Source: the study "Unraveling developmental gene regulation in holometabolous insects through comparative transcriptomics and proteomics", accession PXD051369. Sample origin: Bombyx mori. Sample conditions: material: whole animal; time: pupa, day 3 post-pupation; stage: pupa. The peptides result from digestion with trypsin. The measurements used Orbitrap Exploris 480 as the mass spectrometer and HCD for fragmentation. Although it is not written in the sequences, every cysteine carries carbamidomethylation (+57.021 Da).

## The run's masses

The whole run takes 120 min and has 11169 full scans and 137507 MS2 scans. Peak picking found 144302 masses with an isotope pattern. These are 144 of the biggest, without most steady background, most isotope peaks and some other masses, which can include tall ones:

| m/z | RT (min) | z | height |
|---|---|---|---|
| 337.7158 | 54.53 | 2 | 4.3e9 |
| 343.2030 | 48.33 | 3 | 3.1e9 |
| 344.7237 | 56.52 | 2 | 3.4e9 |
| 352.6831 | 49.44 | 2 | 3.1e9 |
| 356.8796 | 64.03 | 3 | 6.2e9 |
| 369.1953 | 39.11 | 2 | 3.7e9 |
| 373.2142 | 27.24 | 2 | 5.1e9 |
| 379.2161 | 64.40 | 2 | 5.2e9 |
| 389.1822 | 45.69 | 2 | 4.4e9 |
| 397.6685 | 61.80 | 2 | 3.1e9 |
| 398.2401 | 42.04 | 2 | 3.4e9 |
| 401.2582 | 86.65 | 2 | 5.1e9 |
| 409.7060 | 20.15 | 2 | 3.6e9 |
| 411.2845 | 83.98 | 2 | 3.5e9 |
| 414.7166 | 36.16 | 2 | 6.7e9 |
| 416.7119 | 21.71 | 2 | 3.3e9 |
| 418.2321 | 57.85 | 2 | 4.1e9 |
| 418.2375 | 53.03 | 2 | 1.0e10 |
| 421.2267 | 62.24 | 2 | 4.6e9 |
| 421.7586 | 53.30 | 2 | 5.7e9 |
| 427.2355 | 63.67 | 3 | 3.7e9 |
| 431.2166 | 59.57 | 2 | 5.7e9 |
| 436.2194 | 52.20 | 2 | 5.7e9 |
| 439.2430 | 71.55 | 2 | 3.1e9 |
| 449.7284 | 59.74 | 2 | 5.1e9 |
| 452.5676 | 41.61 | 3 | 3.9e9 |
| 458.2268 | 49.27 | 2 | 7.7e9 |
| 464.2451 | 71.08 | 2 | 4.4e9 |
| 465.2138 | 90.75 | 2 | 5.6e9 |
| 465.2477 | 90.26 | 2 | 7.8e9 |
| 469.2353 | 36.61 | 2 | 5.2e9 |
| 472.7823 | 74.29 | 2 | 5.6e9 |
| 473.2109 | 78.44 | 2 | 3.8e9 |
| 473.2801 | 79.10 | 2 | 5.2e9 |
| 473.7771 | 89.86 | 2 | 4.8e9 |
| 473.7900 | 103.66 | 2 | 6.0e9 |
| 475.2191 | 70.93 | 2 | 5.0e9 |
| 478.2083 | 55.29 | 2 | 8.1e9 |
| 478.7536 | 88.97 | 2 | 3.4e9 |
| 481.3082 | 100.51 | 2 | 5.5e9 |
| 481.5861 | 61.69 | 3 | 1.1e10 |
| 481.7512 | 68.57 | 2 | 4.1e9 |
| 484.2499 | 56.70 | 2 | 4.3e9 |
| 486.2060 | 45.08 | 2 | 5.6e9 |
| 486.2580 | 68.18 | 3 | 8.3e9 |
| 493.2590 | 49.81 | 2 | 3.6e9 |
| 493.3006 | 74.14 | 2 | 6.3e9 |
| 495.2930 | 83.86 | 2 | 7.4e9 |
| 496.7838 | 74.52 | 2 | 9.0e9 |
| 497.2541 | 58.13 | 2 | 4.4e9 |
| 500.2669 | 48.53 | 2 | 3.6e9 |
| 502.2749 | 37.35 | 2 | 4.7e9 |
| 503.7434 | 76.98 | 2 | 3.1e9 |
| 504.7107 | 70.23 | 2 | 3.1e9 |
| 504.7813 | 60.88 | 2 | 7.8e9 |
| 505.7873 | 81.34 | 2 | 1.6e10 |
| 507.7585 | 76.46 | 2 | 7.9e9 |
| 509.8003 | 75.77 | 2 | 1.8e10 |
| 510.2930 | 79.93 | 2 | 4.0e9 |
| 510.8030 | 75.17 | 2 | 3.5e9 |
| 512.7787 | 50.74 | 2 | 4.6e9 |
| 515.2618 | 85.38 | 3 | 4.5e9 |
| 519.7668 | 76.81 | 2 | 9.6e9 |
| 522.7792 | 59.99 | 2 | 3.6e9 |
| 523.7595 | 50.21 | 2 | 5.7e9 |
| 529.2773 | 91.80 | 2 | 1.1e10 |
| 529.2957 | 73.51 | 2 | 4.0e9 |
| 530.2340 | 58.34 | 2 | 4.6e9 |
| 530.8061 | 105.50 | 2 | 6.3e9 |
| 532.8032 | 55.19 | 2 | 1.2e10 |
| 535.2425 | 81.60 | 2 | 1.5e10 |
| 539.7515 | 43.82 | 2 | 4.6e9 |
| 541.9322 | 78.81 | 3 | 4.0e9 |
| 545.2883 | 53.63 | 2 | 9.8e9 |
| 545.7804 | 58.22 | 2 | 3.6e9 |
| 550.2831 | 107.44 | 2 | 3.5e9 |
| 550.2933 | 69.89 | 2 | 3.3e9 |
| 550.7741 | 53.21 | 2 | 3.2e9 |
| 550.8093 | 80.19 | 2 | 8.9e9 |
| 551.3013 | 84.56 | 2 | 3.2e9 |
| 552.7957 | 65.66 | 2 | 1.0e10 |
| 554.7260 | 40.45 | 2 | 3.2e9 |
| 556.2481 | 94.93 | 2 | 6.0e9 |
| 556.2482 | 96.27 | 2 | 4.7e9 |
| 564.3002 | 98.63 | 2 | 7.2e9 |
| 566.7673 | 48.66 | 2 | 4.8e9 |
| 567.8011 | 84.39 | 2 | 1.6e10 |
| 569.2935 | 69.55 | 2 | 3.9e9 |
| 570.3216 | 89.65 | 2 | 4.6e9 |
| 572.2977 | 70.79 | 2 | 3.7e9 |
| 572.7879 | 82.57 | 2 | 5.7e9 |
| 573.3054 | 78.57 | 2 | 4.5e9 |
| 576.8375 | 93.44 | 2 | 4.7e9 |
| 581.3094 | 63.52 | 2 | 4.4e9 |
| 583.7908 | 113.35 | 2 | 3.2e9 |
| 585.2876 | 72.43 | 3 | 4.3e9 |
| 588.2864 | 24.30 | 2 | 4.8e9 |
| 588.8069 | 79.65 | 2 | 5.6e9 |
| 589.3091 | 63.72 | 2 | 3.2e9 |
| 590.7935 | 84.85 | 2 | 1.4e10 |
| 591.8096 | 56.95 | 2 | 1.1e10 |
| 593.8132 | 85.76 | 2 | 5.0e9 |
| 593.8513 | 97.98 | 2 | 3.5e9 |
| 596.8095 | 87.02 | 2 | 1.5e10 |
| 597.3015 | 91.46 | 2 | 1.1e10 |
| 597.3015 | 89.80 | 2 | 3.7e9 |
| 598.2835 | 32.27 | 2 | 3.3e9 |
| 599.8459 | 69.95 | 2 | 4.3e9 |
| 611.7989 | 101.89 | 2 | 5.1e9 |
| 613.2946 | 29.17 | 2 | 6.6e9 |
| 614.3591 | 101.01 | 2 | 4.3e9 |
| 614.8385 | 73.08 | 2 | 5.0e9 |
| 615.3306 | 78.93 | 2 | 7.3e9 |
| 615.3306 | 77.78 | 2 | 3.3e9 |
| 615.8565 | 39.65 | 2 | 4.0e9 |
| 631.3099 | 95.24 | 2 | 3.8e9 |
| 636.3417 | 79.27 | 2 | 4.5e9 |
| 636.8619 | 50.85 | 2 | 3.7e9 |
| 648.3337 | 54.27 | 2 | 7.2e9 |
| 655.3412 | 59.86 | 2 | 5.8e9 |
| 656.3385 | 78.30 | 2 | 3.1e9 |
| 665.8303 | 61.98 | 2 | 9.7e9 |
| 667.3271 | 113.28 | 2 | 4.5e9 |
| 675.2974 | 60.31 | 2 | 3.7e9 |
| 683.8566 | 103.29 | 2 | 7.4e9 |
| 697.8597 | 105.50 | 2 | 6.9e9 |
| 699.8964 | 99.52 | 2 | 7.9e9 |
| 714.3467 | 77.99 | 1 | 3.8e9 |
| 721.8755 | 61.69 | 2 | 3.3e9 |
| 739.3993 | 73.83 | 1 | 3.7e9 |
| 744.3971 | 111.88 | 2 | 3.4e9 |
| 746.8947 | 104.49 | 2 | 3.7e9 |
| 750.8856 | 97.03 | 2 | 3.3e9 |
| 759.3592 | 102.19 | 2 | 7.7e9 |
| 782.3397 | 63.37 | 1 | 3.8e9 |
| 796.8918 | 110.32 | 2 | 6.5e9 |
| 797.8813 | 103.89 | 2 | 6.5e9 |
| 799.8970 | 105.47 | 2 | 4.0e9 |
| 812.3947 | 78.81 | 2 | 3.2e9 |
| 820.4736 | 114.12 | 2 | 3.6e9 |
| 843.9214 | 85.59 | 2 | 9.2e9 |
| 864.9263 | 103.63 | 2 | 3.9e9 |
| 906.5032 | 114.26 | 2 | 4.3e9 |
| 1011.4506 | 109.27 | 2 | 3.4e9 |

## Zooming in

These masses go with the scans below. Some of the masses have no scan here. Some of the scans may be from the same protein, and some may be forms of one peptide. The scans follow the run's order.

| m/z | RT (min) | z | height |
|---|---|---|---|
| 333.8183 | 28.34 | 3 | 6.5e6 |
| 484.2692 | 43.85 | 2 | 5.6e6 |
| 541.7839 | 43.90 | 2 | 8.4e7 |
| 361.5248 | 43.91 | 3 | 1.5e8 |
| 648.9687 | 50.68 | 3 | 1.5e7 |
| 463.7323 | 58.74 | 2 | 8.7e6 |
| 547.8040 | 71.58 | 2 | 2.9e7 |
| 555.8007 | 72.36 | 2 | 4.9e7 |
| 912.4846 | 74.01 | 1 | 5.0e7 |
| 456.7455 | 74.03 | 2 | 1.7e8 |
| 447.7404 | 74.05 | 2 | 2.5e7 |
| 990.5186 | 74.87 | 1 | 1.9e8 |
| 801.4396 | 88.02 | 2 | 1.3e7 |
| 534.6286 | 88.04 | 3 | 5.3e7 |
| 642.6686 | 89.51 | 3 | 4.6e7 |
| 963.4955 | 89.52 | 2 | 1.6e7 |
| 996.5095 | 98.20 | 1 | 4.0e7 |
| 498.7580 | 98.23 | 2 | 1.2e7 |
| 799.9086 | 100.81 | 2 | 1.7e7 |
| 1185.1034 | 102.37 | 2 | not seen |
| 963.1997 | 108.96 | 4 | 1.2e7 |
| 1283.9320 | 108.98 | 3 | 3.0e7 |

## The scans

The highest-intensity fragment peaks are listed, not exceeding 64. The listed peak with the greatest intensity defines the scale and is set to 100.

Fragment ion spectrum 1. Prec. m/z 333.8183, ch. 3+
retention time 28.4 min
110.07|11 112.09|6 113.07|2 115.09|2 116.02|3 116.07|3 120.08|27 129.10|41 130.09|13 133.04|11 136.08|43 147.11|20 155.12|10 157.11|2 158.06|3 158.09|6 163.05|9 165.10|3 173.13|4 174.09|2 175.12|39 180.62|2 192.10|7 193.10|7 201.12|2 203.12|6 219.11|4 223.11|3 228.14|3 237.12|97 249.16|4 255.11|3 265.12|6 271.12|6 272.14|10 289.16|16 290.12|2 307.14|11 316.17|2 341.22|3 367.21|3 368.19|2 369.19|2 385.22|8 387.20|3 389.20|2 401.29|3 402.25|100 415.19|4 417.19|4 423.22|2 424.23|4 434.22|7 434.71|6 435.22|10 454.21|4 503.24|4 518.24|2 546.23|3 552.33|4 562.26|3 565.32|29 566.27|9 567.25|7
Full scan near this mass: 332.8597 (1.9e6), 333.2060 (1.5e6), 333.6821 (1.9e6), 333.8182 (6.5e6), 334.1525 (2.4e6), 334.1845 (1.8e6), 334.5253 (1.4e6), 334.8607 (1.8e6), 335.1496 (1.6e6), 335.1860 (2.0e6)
Explained peaks: 147.11 -> y1 +K, 307.14 -> y2 +C, 454.21 -> y3 +F, 434.71 -> y6^2 +REE, 417.19 -> b3 +MRE, 546.23 -> b4 +E, 129.10 -> y1-H2O, 130.09 -> y1-NH3, 290.12 -> y2-NH3, 271.12 -> b2-NH3, 389.20 -> a3, 518.24 -> a4, 112.09 -> immonium R-NH3, 120.08 -> immonium F, 133.04 -> immonium C(cam)
Sequence: MREEFCK - 90%
From: Cleavage and polyadenylation specificity factor subunit 5 (732888, Q1HQ96)

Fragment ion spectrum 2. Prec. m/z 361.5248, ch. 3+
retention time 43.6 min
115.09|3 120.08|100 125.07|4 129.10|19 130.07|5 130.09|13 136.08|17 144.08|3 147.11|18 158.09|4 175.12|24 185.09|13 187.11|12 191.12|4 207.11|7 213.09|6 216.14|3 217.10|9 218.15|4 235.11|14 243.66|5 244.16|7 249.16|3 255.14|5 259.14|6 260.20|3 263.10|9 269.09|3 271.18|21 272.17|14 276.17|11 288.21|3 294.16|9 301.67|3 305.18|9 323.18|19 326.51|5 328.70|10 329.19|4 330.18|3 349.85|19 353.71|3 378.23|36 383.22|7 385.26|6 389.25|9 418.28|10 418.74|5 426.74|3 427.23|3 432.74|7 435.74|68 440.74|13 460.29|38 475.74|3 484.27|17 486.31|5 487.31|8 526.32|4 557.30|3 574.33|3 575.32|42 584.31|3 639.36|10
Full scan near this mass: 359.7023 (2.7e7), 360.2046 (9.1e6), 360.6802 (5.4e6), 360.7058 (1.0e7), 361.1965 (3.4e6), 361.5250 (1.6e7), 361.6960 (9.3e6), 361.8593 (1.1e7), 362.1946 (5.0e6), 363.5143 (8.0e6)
Explained peaks: 175.12 -> y1 +R, 272.17 -> y2 +P, 385.26 -> y3 +L, 271.18 -> y4^2 +R, 328.70 -> y5^2 +D, 378.23 -> y6^2 +V, 435.74 -> y7^2 +D, 484.27 -> y8^2 +P, 323.18 -> y8^3, 213.09 -> b2 +DP, 158.09 -> y1-NH3, 255.14 -> y2-NH3, 639.36 -> y5-NH3, 426.74 -> y7-H2O^2, 427.23 -> y7-NH3^2, 185.09 -> a2
Sequence: DPDVDRLPR - 99%
From: Peptidase C1A papain C-terminal domain-containing protein (A0A8R1WHM5)

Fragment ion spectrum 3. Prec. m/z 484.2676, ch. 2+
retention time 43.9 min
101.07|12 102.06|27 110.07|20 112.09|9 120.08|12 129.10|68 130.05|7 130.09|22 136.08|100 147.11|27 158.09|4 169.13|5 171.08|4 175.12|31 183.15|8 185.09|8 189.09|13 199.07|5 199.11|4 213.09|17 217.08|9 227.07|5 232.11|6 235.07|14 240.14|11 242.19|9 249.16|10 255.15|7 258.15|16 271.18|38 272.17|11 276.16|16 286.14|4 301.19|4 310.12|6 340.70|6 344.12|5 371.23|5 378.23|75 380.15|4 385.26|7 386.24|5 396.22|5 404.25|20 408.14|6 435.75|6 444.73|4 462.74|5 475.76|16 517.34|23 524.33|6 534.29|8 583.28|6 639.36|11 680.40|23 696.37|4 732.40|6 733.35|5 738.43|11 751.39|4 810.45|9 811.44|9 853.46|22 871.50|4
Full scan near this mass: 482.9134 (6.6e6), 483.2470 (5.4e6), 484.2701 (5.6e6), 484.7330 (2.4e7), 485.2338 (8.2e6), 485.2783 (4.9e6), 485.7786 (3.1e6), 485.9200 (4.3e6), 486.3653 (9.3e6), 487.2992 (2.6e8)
Relative to scan 2, the neutral mass is about 115.03 Da lighter. The peaks in common include scan 2's y1, y2, y3, y4^2 and y6^2.
Explained peaks: 175.12 -> y1 +R, 272.17 -> y2 +P, 385.26 -> y3 +L, 271.18 -> y4^2 +R, 378.23 -> y6^2 +VD, 213.09 -> b2 +PD, 583.28 -> b5 +VDR, 696.37 -> b6 +L, 158.09 -> y1-NH3, 255.15 -> y2-NH3, 524.33 -> y4-NH3, 639.36 -> y5-NH3, 738.43 -> y6-NH3, 853.46 -> y7-NH3, 185.09 -> a2, 475.76 -> p-NH3^2, 112.09 -> immonium R-NH3
Sequence: PDVDRLPR - 90%
From: Peptidase C1A papain C-terminal domain-containing protein (A0A8R1WHM5)

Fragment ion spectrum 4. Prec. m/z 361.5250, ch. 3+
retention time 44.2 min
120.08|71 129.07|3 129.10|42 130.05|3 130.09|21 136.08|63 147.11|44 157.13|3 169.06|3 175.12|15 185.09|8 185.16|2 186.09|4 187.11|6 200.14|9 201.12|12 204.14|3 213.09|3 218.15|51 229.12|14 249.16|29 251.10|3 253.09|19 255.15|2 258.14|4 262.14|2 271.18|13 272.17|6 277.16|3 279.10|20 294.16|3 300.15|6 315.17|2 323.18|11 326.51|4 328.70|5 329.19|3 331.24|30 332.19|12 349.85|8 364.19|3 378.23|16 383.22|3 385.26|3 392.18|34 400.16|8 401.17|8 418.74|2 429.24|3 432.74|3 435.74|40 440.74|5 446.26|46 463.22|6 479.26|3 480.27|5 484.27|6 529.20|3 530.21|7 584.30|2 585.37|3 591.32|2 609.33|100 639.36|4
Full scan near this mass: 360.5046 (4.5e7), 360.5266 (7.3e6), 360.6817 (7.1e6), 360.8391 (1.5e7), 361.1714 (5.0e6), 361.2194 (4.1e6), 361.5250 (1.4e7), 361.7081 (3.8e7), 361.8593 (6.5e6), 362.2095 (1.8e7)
The same precursor as scan 2. The peaks in common include scan 2's y2, y3, y4^2, y5^2, y6^2, y7^2, y8^2 and y8^3.
Explained peaks: 175.12 -> y1 +R, 272.17 -> y2 +P, 385.26 -> y3 +L, 271.18 -> y4^2 +R, 328.70 -> y5^2 +D, 378.23 -> y6^2 +V, 435.74 -> y7^2 +D, 484.27 -> y8^2 +P, 323.18 -> y8^3, 213.09 -> b2 +DP, 255.15 -> y2-NH3, 639.36 -> y5-NH3, 185.09 -> a2
Sequence: DPDVDRLPR - 90%
From: Peptidase C1A papain C-terminal domain-containing protein (A0A8R1WHM5)
Likely interfering peptide: DHFEAFGQK (3+, m/z 360.17): 147.11 -> y1, 253.09 -> b2, 332.19 -> y3, 400.16 -> b3, 479.26 -> y4, 529.20 -> b4

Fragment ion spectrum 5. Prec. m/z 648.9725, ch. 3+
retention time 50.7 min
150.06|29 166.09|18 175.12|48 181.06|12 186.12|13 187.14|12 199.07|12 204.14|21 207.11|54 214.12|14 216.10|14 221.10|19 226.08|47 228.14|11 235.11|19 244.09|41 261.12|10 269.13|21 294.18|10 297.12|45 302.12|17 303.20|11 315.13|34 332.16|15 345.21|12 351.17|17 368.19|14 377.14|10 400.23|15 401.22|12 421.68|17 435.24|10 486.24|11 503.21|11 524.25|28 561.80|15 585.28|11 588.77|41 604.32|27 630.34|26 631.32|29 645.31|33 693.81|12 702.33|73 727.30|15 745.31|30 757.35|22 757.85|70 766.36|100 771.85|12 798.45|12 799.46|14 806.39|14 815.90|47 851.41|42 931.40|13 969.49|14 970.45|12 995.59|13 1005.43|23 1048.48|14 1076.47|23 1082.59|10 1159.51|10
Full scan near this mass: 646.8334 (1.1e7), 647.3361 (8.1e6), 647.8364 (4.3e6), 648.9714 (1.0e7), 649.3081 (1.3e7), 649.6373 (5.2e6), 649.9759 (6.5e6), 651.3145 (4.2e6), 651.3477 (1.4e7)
Explained peaks: 175.12 -> y1 +R, 524.25 -> y8^2, 588.77 -> y9^2 +E, 645.31 -> y10^2 +I, 702.33 -> y11^2 +N, 766.36 -> y12^2 +Q, 815.90 -> y13^2 +V, 851.41 -> y14^2 +A, 244.09 -> b2 +EN, 315.13 -> b3 +A, 931.40 -> y7-NH3, 1159.51 -> y9-NH3, 693.81 -> y11-NH3^2, 757.35 -> y12-H2O^2, 757.85 -> y12-NH3^2, 226.08 -> b2-H2O, 297.12 -> b3-H2O, 216.10 -> a2, 228.14 -> int VQ
Sequence: ENAVQNIEVCCARPER - 99%
From: Uncharacterized protein (101737963, A0A8R2ANB9)

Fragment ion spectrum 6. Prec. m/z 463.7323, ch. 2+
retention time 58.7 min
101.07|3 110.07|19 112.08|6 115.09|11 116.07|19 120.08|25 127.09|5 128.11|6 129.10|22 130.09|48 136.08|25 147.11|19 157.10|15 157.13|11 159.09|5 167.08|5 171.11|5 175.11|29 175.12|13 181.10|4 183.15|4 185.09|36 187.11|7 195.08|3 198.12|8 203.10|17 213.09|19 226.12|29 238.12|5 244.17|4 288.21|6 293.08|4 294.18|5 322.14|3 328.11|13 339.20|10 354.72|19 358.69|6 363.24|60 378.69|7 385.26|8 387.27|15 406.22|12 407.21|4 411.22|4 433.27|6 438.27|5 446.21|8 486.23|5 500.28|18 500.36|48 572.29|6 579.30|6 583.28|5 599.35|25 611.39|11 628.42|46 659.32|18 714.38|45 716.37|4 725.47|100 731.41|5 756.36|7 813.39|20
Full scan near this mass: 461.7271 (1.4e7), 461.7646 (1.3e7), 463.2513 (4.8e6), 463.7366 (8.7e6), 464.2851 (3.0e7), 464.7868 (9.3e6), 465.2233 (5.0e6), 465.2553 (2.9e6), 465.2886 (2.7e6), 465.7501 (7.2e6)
Compared with scan 2, this peptide measures about 156.10 Da lighter. Shared peaks include that scan's b2. Shifted by that mass, divided by the ion's charge: scan 2's y2 to 116.07 (y1 here), y8^2 to 406.22 (y7^2 here).
Explained peaks: 116.07 -> y1 +P, 385.26 -> y3 +RL, 500.28 -> y4 +D, 599.35 -> y5 +V, 714.38 -> y6 +D, 406.22 -> y7^2 +P, 213.09 -> b2 +DP, 328.11 -> b3 +D, 195.08 -> b2-H2O, 185.09 -> a2
Sequence: DPDVDRLP - 99%
From: Peptidase C1A papain C-terminal domain-containing protein (A0A8R1WHM5)

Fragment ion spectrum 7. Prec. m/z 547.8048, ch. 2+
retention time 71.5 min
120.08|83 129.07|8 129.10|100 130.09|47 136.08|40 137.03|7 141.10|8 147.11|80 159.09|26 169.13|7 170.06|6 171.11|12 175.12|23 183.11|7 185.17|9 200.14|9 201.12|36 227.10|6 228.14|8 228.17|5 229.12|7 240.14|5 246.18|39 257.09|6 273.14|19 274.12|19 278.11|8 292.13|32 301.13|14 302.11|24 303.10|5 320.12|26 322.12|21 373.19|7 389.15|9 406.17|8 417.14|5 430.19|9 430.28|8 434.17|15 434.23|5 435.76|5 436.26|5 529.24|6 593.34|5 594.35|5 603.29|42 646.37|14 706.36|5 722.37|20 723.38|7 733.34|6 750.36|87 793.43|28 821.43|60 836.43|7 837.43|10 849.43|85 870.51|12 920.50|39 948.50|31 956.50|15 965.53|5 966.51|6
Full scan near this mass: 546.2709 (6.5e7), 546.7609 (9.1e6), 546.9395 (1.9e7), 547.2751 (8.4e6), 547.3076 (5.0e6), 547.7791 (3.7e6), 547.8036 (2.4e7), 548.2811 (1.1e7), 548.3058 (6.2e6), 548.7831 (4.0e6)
Explained peaks: 147.11 -> y1 +K, 246.18 -> y2 +V, 603.29 -> b5, 750.36 -> b6 +F, 849.43 -> b7 +V, 948.50 -> b8 +V, 129.10 -> y1-H2O, 130.09 -> y1-NH3, 228.17 -> y2-H2O, 733.34 -> b6-NH3, 722.37 -> a6, 821.43 -> a7, 920.50 -> a8, 120.08 -> immonium F
Sequence: [Delta:H(2)C(2)]-RGESFFVVK - 40% / something unlisted - 60%
From: Peptidase C1A papain C-terminal domain-containing protein (A0A8R1WHM5), if the peptide is right

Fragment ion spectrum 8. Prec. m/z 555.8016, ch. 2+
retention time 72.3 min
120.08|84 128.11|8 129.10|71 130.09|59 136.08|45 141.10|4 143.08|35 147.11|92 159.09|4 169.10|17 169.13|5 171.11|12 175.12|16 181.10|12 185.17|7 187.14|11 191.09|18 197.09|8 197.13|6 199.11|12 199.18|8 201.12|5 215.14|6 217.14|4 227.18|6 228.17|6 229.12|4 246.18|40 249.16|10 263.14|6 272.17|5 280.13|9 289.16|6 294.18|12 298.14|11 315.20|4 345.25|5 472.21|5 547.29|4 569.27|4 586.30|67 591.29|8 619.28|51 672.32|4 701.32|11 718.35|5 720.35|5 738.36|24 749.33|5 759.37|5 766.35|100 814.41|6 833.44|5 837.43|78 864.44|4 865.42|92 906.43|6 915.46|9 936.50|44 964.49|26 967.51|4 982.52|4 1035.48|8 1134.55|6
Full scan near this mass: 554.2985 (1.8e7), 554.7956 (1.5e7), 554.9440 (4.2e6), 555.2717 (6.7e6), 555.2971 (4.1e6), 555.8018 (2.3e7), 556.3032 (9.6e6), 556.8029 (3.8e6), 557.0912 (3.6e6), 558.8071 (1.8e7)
Explained peaks: 147.11 -> y1 +K, 246.18 -> y2 +V, 345.25 -> y3 +V, 472.21 -> b4, 619.28 -> b5 +F, 766.35 -> b6 +F, 865.42 -> b7 +V, 964.49 -> b8 +V, 129.10 -> y1-H2O, 130.09 -> y1-NH3, 228.17 -> y2-H2O, 749.33 -> b6-NH3, 591.29 -> a5, 738.36 -> a6, 837.43 -> a7, 936.50 -> a8, 547.29 -> p-NH3^2, 120.08 -> immonium F
Sequence: [Acetyl]-RGESFFVVK - 40% / something unlisted - 60%
From: Peptidase C1A papain C-terminal domain-containing protein (A0A8R1WHM5), if the peptide is right

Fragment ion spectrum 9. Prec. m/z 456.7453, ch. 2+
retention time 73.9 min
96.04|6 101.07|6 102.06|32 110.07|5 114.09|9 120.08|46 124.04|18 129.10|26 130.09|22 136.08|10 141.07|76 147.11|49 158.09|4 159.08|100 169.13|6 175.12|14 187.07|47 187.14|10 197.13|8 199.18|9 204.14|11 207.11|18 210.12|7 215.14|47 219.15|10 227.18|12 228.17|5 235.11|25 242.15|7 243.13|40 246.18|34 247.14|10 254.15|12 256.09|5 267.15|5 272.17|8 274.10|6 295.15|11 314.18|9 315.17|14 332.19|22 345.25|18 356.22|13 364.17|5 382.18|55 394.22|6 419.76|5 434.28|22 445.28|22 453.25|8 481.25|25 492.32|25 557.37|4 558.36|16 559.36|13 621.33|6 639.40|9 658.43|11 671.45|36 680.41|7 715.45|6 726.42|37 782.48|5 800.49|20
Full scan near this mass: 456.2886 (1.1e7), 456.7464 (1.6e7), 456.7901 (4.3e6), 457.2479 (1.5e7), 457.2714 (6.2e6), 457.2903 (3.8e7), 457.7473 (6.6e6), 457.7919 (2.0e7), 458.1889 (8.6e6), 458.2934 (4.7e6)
Explained peaks: 147.11 -> y1 +K, 246.18 -> y2 +V, 345.25 -> y3 +V, 492.32 -> y4 +F, 726.42 -> y6 +SF, 187.07 -> b2 +GE, 274.10 -> b3 +S, 129.10 -> y1-H2O, 130.09 -> y1-NH3, 228.17 -> y2-H2O, 256.09 -> b3-H2O, 159.08 -> a2, 364.17 -> int SFF-H2O, 382.18 -> int SFF, 394.22 -> int FFV, 481.25 -> int SFFV, 102.06 -> immonium E, 120.08 -> immonium F
Sequence: GESFFVVK - 99%
From: Peptidase C1A papain C-terminal domain-containing protein (A0A8R1WHM5)
Likely interfering peptide: IELLIQGK (2+, m/z 457.29): 204.14 -> y2, 243.13 -> b2, 332.19 -> y3, 356.22 -> b3, 445.28 -> y4, 558.36 -> y5, 671.45 -> y6, 800.49 -> y7

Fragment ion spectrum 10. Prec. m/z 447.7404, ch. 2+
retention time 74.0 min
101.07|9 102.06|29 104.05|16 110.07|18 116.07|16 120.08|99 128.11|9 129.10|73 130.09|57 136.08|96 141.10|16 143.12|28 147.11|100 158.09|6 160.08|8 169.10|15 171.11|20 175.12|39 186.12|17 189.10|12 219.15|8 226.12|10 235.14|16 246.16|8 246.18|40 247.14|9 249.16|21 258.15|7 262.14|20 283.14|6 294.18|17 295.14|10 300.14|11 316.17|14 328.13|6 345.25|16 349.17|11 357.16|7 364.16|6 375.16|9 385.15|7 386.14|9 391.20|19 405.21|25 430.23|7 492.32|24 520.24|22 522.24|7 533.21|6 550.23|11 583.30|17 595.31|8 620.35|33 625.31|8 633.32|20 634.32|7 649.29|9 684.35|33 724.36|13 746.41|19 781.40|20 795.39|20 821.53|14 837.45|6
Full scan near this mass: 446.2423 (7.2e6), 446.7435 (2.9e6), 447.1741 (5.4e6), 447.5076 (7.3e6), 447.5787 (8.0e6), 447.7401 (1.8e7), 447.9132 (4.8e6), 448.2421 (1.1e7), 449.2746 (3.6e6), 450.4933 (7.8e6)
Explained peaks: 147.11 -> y1 +K, 246.18 -> y2 +V, 345.25 -> y3 +V, 492.32 -> y4 +F, 837.45 -> y7 +ES[Dehydrated]F, 550.23 -> b5, 649.29 -> b6 +V, 129.10 -> y1-H2O, 130.09 -> y1-NH3, 385.15 -> b4-H2O, 522.24 -> a5, 364.16 -> int S[Dehydrated]FF, 102.06 -> immonium E, 120.08 -> immonium F
Sequence: GES[Dehydrated]FFVVK - 45% / GE[Dehydrated]SFFVVK - 40%
The peaks do not settle the modification site.
From: Peptidase C1A papain C-terminal domain-containing protein (A0A8R1WHM5)

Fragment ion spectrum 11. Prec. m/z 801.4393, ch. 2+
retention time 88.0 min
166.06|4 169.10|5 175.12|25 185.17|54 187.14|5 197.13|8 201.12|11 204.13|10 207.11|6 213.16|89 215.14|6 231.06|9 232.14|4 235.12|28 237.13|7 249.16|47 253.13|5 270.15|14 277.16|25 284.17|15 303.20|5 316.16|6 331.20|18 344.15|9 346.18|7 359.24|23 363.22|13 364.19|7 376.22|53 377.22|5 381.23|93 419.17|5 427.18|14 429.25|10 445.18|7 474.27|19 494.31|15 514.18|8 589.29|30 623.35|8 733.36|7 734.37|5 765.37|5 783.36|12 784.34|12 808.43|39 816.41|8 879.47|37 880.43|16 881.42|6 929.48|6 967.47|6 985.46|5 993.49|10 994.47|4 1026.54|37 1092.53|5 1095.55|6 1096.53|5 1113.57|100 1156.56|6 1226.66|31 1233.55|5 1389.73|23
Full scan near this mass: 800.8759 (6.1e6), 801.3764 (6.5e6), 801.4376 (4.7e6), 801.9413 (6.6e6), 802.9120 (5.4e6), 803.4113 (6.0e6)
Explained peaks: 284.17 -> y2 +HK, 381.23 -> y3 +P, 494.31 -> y4 +L, 623.35 -> y5 +E, 808.43 -> y7 +GQ, 879.47 -> y8 +A, 1026.54 -> y9 +F, 1113.57 -> y10 +S, 1226.66 -> y11 +I, 1389.73 -> y12 +Y, 213.16 -> b2 +VL, 376.22 -> b3 +Y, 363.22 -> y3-H2O, 185.17 -> a2, 201.12 -> int IS, 235.12 -> int PH, 249.16 -> int LY-CO, 277.16 -> int LY, 346.18 -> int YIS-H2O, 364.19 -> int YIS
Sequence: VLYISFAGQELPHK - 99%
From: Uncharacterized protein (101737963, A0A8R2ANB9)

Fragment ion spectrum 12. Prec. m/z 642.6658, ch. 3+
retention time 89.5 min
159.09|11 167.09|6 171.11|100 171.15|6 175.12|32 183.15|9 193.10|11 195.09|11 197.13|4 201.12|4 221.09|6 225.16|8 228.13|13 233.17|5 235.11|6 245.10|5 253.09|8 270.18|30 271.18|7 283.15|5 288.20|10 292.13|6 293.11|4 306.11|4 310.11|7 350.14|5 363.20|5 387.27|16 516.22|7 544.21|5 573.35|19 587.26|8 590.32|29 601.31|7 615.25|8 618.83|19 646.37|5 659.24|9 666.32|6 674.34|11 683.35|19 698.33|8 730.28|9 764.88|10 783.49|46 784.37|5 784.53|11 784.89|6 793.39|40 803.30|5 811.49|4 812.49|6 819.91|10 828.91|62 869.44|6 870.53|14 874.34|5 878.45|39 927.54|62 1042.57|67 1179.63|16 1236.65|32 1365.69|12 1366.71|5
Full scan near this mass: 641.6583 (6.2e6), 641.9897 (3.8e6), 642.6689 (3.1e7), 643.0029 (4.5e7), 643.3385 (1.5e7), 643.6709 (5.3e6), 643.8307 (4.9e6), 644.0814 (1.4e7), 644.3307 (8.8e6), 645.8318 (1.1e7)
Explained peaks: 175.12 -> y1 +R, 288.20 -> y2 +I, 387.27 -> y3 +V, 573.35 -> y4 +W, 783.49 -> y6 +PL, 870.53 -> y7 +S, 927.54 -> y8 +G, 1042.57 -> y9 +D, 1179.63 -> y10 +H, 590.32 -> y10^2, 1236.65 -> y11 +G, 618.83 -> y11^2, 1365.69 -> y12 +E, 683.35 -> y12^2, 764.88 -> y13^2 +Y, 793.39 -> y14^2 +G, 828.91 -> y15^2 +A, 878.45 -> y16^2 +V, 171.11 -> b2 +AV, 270.18 -> b3 +V, 271.18 -> y2-NH3, 674.34 -> y12-H2O^2, 869.44 -> y16-H2O^2, 167.09 -> int GH-CO, 193.10 -> int GY-CO, 195.09 -> int GH, 221.09 -> int GY, 228.13 -> int VAG, 253.09 -> int HD, 292.13 -> int AGY, 293.11 -> int YE, 310.11 -> int GHD, 350.14 -> int GYE, 159.09 -> immonium W
Sequence: AVVAGYEGHDGSPLWVIR - 99%
From: Uncharacterized protein (101737963, A0A8R2ANB9)

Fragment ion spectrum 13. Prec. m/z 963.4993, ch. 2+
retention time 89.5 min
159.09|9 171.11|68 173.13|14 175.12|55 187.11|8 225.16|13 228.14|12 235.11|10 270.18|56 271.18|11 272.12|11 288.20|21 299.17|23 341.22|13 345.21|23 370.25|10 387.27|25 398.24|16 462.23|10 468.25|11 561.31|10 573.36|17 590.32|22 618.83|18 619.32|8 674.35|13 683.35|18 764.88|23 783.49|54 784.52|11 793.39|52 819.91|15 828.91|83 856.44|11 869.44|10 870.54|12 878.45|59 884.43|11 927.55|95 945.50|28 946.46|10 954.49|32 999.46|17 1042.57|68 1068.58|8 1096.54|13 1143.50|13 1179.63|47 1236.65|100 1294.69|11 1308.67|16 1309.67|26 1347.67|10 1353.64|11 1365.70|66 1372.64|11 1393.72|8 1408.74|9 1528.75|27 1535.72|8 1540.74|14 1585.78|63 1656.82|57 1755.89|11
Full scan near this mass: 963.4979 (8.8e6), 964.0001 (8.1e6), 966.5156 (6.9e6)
The same neutral mass as scan 12, at another charge and at about the same time. Shared peaks include scan 12's y11, y11^2, y12, y12^2, y13^2, y14^2, y15^2 and y16^2.
Explained peaks: 175.12 -> y1 +R, 288.20 -> y2 +I, 387.27 -> y3 +V, 573.36 -> y4 +W, 783.49 -> y6 +PL, 927.55 -> y8 +GS, 1042.57 -> y9 +D, 1179.63 -> y10 +H, 590.32 -> y10^2, 1236.65 -> y11 +G, 618.83 -> y11^2, 1365.70 -> y12 +E, 683.35 -> y12^2, 1528.75 -> y13 +Y, 764.88 -> y13^2, 1585.78 -> y14 +G, 793.39 -> y14^2, 1656.82 -> y15 +A, 828.91 -> y15^2, 1755.89 -> y16 +V, 878.45 -> y16^2, 171.11 -> b2 +AV, 270.18 -> b3 +V, 341.22 -> b4 +A, 398.24 -> b5 +G, 561.31 -> b6 +Y, 884.43 -> b9 +EGH, 999.46 -> b10 +D, 1143.50 -> b12 +GS, 1353.64 -> b14 +PL, 819.91 -> b16^2 +WV, 271.18 -> y2-NH3, 370.25 -> y3-NH3, 674.35 -> y12-H2O^2, 869.44 -> y16-H2O^2, 954.49 -> p-H2O^2, 228.14 -> int VAG, 159.09 -> immonium W
Sequence: AVVAGYEGHDGSPLWVIR - 99%
From: Uncharacterized protein (101737963, A0A8R2ANB9)

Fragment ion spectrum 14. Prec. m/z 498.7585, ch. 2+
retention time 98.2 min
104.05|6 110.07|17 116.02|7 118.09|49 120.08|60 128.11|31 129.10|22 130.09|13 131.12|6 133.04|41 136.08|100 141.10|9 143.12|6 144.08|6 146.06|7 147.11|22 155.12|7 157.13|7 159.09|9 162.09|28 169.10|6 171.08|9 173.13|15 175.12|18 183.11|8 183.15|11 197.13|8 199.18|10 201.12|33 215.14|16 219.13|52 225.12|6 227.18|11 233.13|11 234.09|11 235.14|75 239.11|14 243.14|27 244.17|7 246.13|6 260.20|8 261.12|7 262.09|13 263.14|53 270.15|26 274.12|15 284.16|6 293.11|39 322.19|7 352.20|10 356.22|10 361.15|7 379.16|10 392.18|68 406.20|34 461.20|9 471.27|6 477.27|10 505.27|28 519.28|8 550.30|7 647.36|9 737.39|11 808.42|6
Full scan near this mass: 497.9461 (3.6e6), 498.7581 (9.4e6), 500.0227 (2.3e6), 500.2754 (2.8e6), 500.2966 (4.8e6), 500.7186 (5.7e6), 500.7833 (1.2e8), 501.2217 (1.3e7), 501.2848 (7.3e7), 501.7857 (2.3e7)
Explained peaks: 118.09 -> y1 +V, 219.13 -> y2 +T, 379.16 -> y3 +C, 263.14 -> b2 +VY, 392.18 -> b3 +E, 505.27 -> b4 +I, 201.12 -> y2-H2O, 361.15 -> y3-H2O, 235.14 -> a2, 477.27 -> a4, 356.22 -> int EIL, 406.20 -> int YEI, 519.28 -> int YEIL, 133.04 -> immonium C(cam), 136.08 -> immonium Y
Sequence: VYEILCTV - 85% / something unlisted - 15%
From: Uncharacterized protein (101737963, A0A8R2ANB9)

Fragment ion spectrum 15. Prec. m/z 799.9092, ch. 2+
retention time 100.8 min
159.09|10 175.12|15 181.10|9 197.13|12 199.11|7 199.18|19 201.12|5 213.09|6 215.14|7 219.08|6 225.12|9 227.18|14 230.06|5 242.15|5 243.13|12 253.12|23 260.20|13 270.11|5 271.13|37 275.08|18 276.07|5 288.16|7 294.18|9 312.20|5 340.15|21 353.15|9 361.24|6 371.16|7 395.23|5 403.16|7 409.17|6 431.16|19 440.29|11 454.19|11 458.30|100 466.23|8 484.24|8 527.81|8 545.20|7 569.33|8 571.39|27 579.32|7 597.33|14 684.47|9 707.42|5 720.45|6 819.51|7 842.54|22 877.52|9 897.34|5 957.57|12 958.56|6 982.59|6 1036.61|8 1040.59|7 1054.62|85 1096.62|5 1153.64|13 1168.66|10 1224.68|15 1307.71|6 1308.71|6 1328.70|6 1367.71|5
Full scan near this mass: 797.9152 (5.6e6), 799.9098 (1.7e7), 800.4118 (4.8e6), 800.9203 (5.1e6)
Explained peaks: none
Sequence: no confident match

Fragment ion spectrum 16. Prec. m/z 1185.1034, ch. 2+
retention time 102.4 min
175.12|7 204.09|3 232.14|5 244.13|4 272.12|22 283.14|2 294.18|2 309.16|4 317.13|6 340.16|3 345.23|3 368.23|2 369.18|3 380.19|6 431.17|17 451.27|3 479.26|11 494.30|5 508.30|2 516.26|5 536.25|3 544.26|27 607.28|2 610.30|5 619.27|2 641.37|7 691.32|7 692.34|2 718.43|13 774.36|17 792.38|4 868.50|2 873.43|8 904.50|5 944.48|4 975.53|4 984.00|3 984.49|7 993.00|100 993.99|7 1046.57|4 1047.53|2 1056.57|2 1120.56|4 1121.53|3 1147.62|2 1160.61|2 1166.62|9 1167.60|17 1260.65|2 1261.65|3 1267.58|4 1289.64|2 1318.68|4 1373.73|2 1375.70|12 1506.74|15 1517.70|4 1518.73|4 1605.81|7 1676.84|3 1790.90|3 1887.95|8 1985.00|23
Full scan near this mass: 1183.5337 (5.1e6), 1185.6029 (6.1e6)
Explained peaks: 175.12 -> y1 +R, 232.14 -> y2 +G, 345.23 -> y3 +I, 718.43 -> y6 +PLY, 904.50 -> y8 +GE, 975.53 -> y9 +A, 1046.57 -> y10 +A, 1147.62 -> y11 +T, 1261.65 -> y12 +N, 1318.68 -> y13 +G, 1375.70 -> y14 +G, 1506.74 -> y15 +M, 1605.81 -> y16 +V, 1676.84 -> y17 +A, 1790.90 -> y18 +N, 1887.95 -> y19 +P, 944.48 -> y19^2, 1985.00 -> y20 +P, 993.00 -> y20^2, 272.12 -> b3 +DGV, 984.00 -> y20-H2O^2, 984.49 -> y20-NH3^2, 244.13 -> a3, 283.14 -> int PNA, 309.16 -> int PPN, 380.19 -> int PPNA, 479.26 -> int PPNAV, 610.30 -> int PPNAVM
Sequence: DGVIPPNAVMGGNTAAGEPLYIGR - 99%
From: Uncharacterized protein (101737963, A0A8R2ANB9)

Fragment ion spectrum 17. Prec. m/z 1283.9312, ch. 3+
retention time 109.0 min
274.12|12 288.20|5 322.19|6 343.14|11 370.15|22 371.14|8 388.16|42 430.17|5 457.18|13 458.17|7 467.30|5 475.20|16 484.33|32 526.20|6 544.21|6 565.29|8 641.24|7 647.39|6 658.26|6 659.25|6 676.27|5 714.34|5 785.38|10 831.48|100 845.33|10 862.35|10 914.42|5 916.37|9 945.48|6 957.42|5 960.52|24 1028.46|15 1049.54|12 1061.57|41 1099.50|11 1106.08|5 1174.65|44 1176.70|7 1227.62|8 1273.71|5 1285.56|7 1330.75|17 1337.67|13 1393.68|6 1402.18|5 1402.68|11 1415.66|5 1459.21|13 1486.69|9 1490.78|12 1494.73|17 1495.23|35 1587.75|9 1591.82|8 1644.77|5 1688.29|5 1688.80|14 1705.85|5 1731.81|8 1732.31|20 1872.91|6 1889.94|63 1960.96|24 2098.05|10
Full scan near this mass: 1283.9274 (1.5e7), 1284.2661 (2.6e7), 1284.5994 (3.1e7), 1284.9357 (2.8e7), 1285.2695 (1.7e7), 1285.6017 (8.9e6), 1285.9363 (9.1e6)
Explained peaks: 288.20 -> y2 +LR, 484.33 -> y4 +PV, 647.39 -> y5 +Y, 831.48 -> y7 +PS, 960.52 -> y8 +E, 1061.57 -> y9 +T, 1174.65 -> y10 +L, 1273.71 -> y11 +V, 1330.75 -> y12 +G, 1490.78 -> y13 +C, 1591.82 -> y14 +T, 1705.85 -> y15 +N, 1889.94 -> y17 +PS, 945.48 -> y17^2, 1960.96 -> y18 +A, 2098.05 -> y19 +H, 1049.54 -> y19^2, 1106.08 -> y20^2 +L, 1227.62 -> y22^2 +GW, 1337.67 -> y24^2 +GY, 1402.18 -> y25^2 +E, 1459.21 -> y26^2 +N, 1494.73 -> y27^2 +A, 1587.75 -> y28^2 +W, 1644.77 -> y29^2 +N, 1688.29 -> y30^2 +S, 1731.81 -> y31^2 +S, 388.16 -> b3 +NSW, 475.20 -> b4 +S, 676.27 -> b6 +SN, 862.35 -> b7 +W, 467.30 -> y4-NH3, 1872.91 -> y17-NH3, 1393.68 -> y25-NH3^2, 370.15 -> b3-H2O, 371.14 -> b3-NH3, 457.18 -> b4-H2O, 458.17 -> b4-NH3, 544.21 -> b5-H2O, 658.26 -> b6-H2O, 659.25 -> b6-NH3, 845.33 -> b7-NH3, 916.37 -> b8-NH3, 274.12 -> int SW, 322.19 -> int LHA, 1402.68 -> y25^2 isotope, 1495.23 -> y27^2 isotope, 1688.80 -> y30^2 isotope, 1732.31 -> y31^2 isotope
Sequence: NSWSSNWANEGYGWLHAPSNTCGVLTEPSYPVLR - 99%
From: Peptidase C1A papain C-terminal domain-containing protein (A0A8R1WHM5)

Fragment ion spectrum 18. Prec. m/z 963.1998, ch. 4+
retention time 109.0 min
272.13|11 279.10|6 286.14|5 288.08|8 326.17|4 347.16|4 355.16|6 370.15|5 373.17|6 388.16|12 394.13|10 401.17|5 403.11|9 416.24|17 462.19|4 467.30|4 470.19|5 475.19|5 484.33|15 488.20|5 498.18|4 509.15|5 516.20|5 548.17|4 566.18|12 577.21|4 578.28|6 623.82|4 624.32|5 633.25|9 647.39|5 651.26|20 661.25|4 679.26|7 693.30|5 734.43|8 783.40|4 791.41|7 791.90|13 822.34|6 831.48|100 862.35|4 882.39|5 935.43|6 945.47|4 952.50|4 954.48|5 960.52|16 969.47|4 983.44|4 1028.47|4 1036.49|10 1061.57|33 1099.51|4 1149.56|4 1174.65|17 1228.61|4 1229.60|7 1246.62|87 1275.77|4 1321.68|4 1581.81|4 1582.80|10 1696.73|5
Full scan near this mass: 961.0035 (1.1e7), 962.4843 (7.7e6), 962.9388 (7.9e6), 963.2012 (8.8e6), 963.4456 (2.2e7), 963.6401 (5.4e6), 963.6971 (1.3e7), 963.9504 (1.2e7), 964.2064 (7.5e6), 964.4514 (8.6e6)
Same neutral mass as scan 17, at another charge and at about the same time. Shared peaks include scan 17's b7, y4, y5, y7, y8, y9, y10 and y17^2.
Explained peaks: 484.33 -> y4, 647.39 -> y5 +Y, 831.48 -> y7 +PS, 416.24 -> y7^2, 960.52 -> y8 +E, 1061.57 -> y9 +T, 1174.65 -> y10 +L, 945.47 -> y17^2, 388.16 -> b3 +NSW, 475.19 -> b4 +S, 862.35 -> b7 +SNW, 467.30 -> y4-NH3, 370.15 -> b3-H2O
Sequence: NSWSSNWANEGYGWLHAPSNTCGVLTEPSYPVLR - 90%
From: Peptidase C1A papain C-terminal domain-containing protein (A0A8R1WHM5)

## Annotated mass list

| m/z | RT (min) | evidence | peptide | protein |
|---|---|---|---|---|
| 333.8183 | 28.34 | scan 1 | MREEFCK | Cleavage and polyadenylation specificity factor subunit 5 (Q1HQ96) |
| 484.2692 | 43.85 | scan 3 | PDVDRLPR | Peptidase C1A papain C-terminal domain-containing protein (A0A8R1WHM5) |
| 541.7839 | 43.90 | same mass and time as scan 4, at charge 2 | DPDVDRLPR | Peptidase C1A papain C-terminal domain-containing protein (A0A8R1WHM5) |
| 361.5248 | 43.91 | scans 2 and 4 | DPDVDRLPR | Peptidase C1A papain C-terminal domain-containing protein (A0A8R1WHM5) |
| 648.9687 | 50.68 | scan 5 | ENAVQNIEVCCARPER | Uncharacterized protein (A0A8R2ANB9) |
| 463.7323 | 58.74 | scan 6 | DPDVDRLP | Peptidase C1A papain C-terminal domain-containing protein (A0A8R1WHM5) |
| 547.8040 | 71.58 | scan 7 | [Delta:H(2)C(2)]-RGESFFVVK (only a guess) | Peptidase C1A papain C-terminal domain-containing protein (A0A8R1WHM5), if the peptide is right |
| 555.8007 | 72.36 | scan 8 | [Acetyl]-RGESFFVVK (only a guess) | Peptidase C1A papain C-terminal domain-containing protein (A0A8R1WHM5), if the peptide is right |
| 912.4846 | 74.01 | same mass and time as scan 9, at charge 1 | GESFFVVK | Peptidase C1A papain C-terminal domain-containing protein (A0A8R1WHM5) |
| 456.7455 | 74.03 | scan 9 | GESFFVVK | Peptidase C1A papain C-terminal domain-containing protein (A0A8R1WHM5) |
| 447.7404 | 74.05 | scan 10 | GES[Dehydrated]FFVVK (site uncertain) | Peptidase C1A papain C-terminal domain-containing protein (A0A8R1WHM5) |
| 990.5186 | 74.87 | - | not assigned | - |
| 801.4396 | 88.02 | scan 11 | VLYISFAGQELPHK | Uncharacterized protein (A0A8R2ANB9) |
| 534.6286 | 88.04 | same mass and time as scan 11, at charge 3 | VLYISFAGQELPHK | Uncharacterized protein (A0A8R2ANB9) |
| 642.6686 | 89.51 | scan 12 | AVVAGYEGHDGSPLWVIR | Uncharacterized protein (A0A8R2ANB9) |
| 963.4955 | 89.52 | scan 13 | AVVAGYEGHDGSPLWVIR | Uncharacterized protein (A0A8R2ANB9) |
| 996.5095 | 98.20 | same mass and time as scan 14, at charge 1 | VYEILCTV | Uncharacterized protein (A0A8R2ANB9) |
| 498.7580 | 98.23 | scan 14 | VYEILCTV | Uncharacterized protein (A0A8R2ANB9) |
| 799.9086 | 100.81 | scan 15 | not assigned | - |
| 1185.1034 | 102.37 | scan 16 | DGVIPPNAVMGGNTAAGEPLYIGR | Uncharacterized protein (A0A8R2ANB9) |
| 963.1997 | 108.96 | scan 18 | NSWSSNWANEGYGWLHAPSNTCGVLTEPSYPVLR | Peptidase C1A papain C-terminal domain-containing protein (A0A8R1WHM5) |
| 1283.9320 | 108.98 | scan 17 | NSWSSNWANEGYGWLHAPSNTCGVLTEPSYPVLR | Peptidase C1A papain C-terminal domain-containing protein (A0A8R1WHM5) |

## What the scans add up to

- Scans 2, 3, 4, 6, 9, 10, 17 and 18: 5 peptides of Peptidase C1A papain C-terminal domain-containing protein (A0A8R1WHM5). These scans cover residues 731-781 of its 820 residues. Scans 7 and 8 may belong here too.
- Scans 5, 11, 12, 13, 14 and 16: 5 peptides of Uncharacterized protein (101737963, A0A8R2ANB9). These scans cover residues 121-138, 165-180, 188-211 and 229-250 of its 250 residues.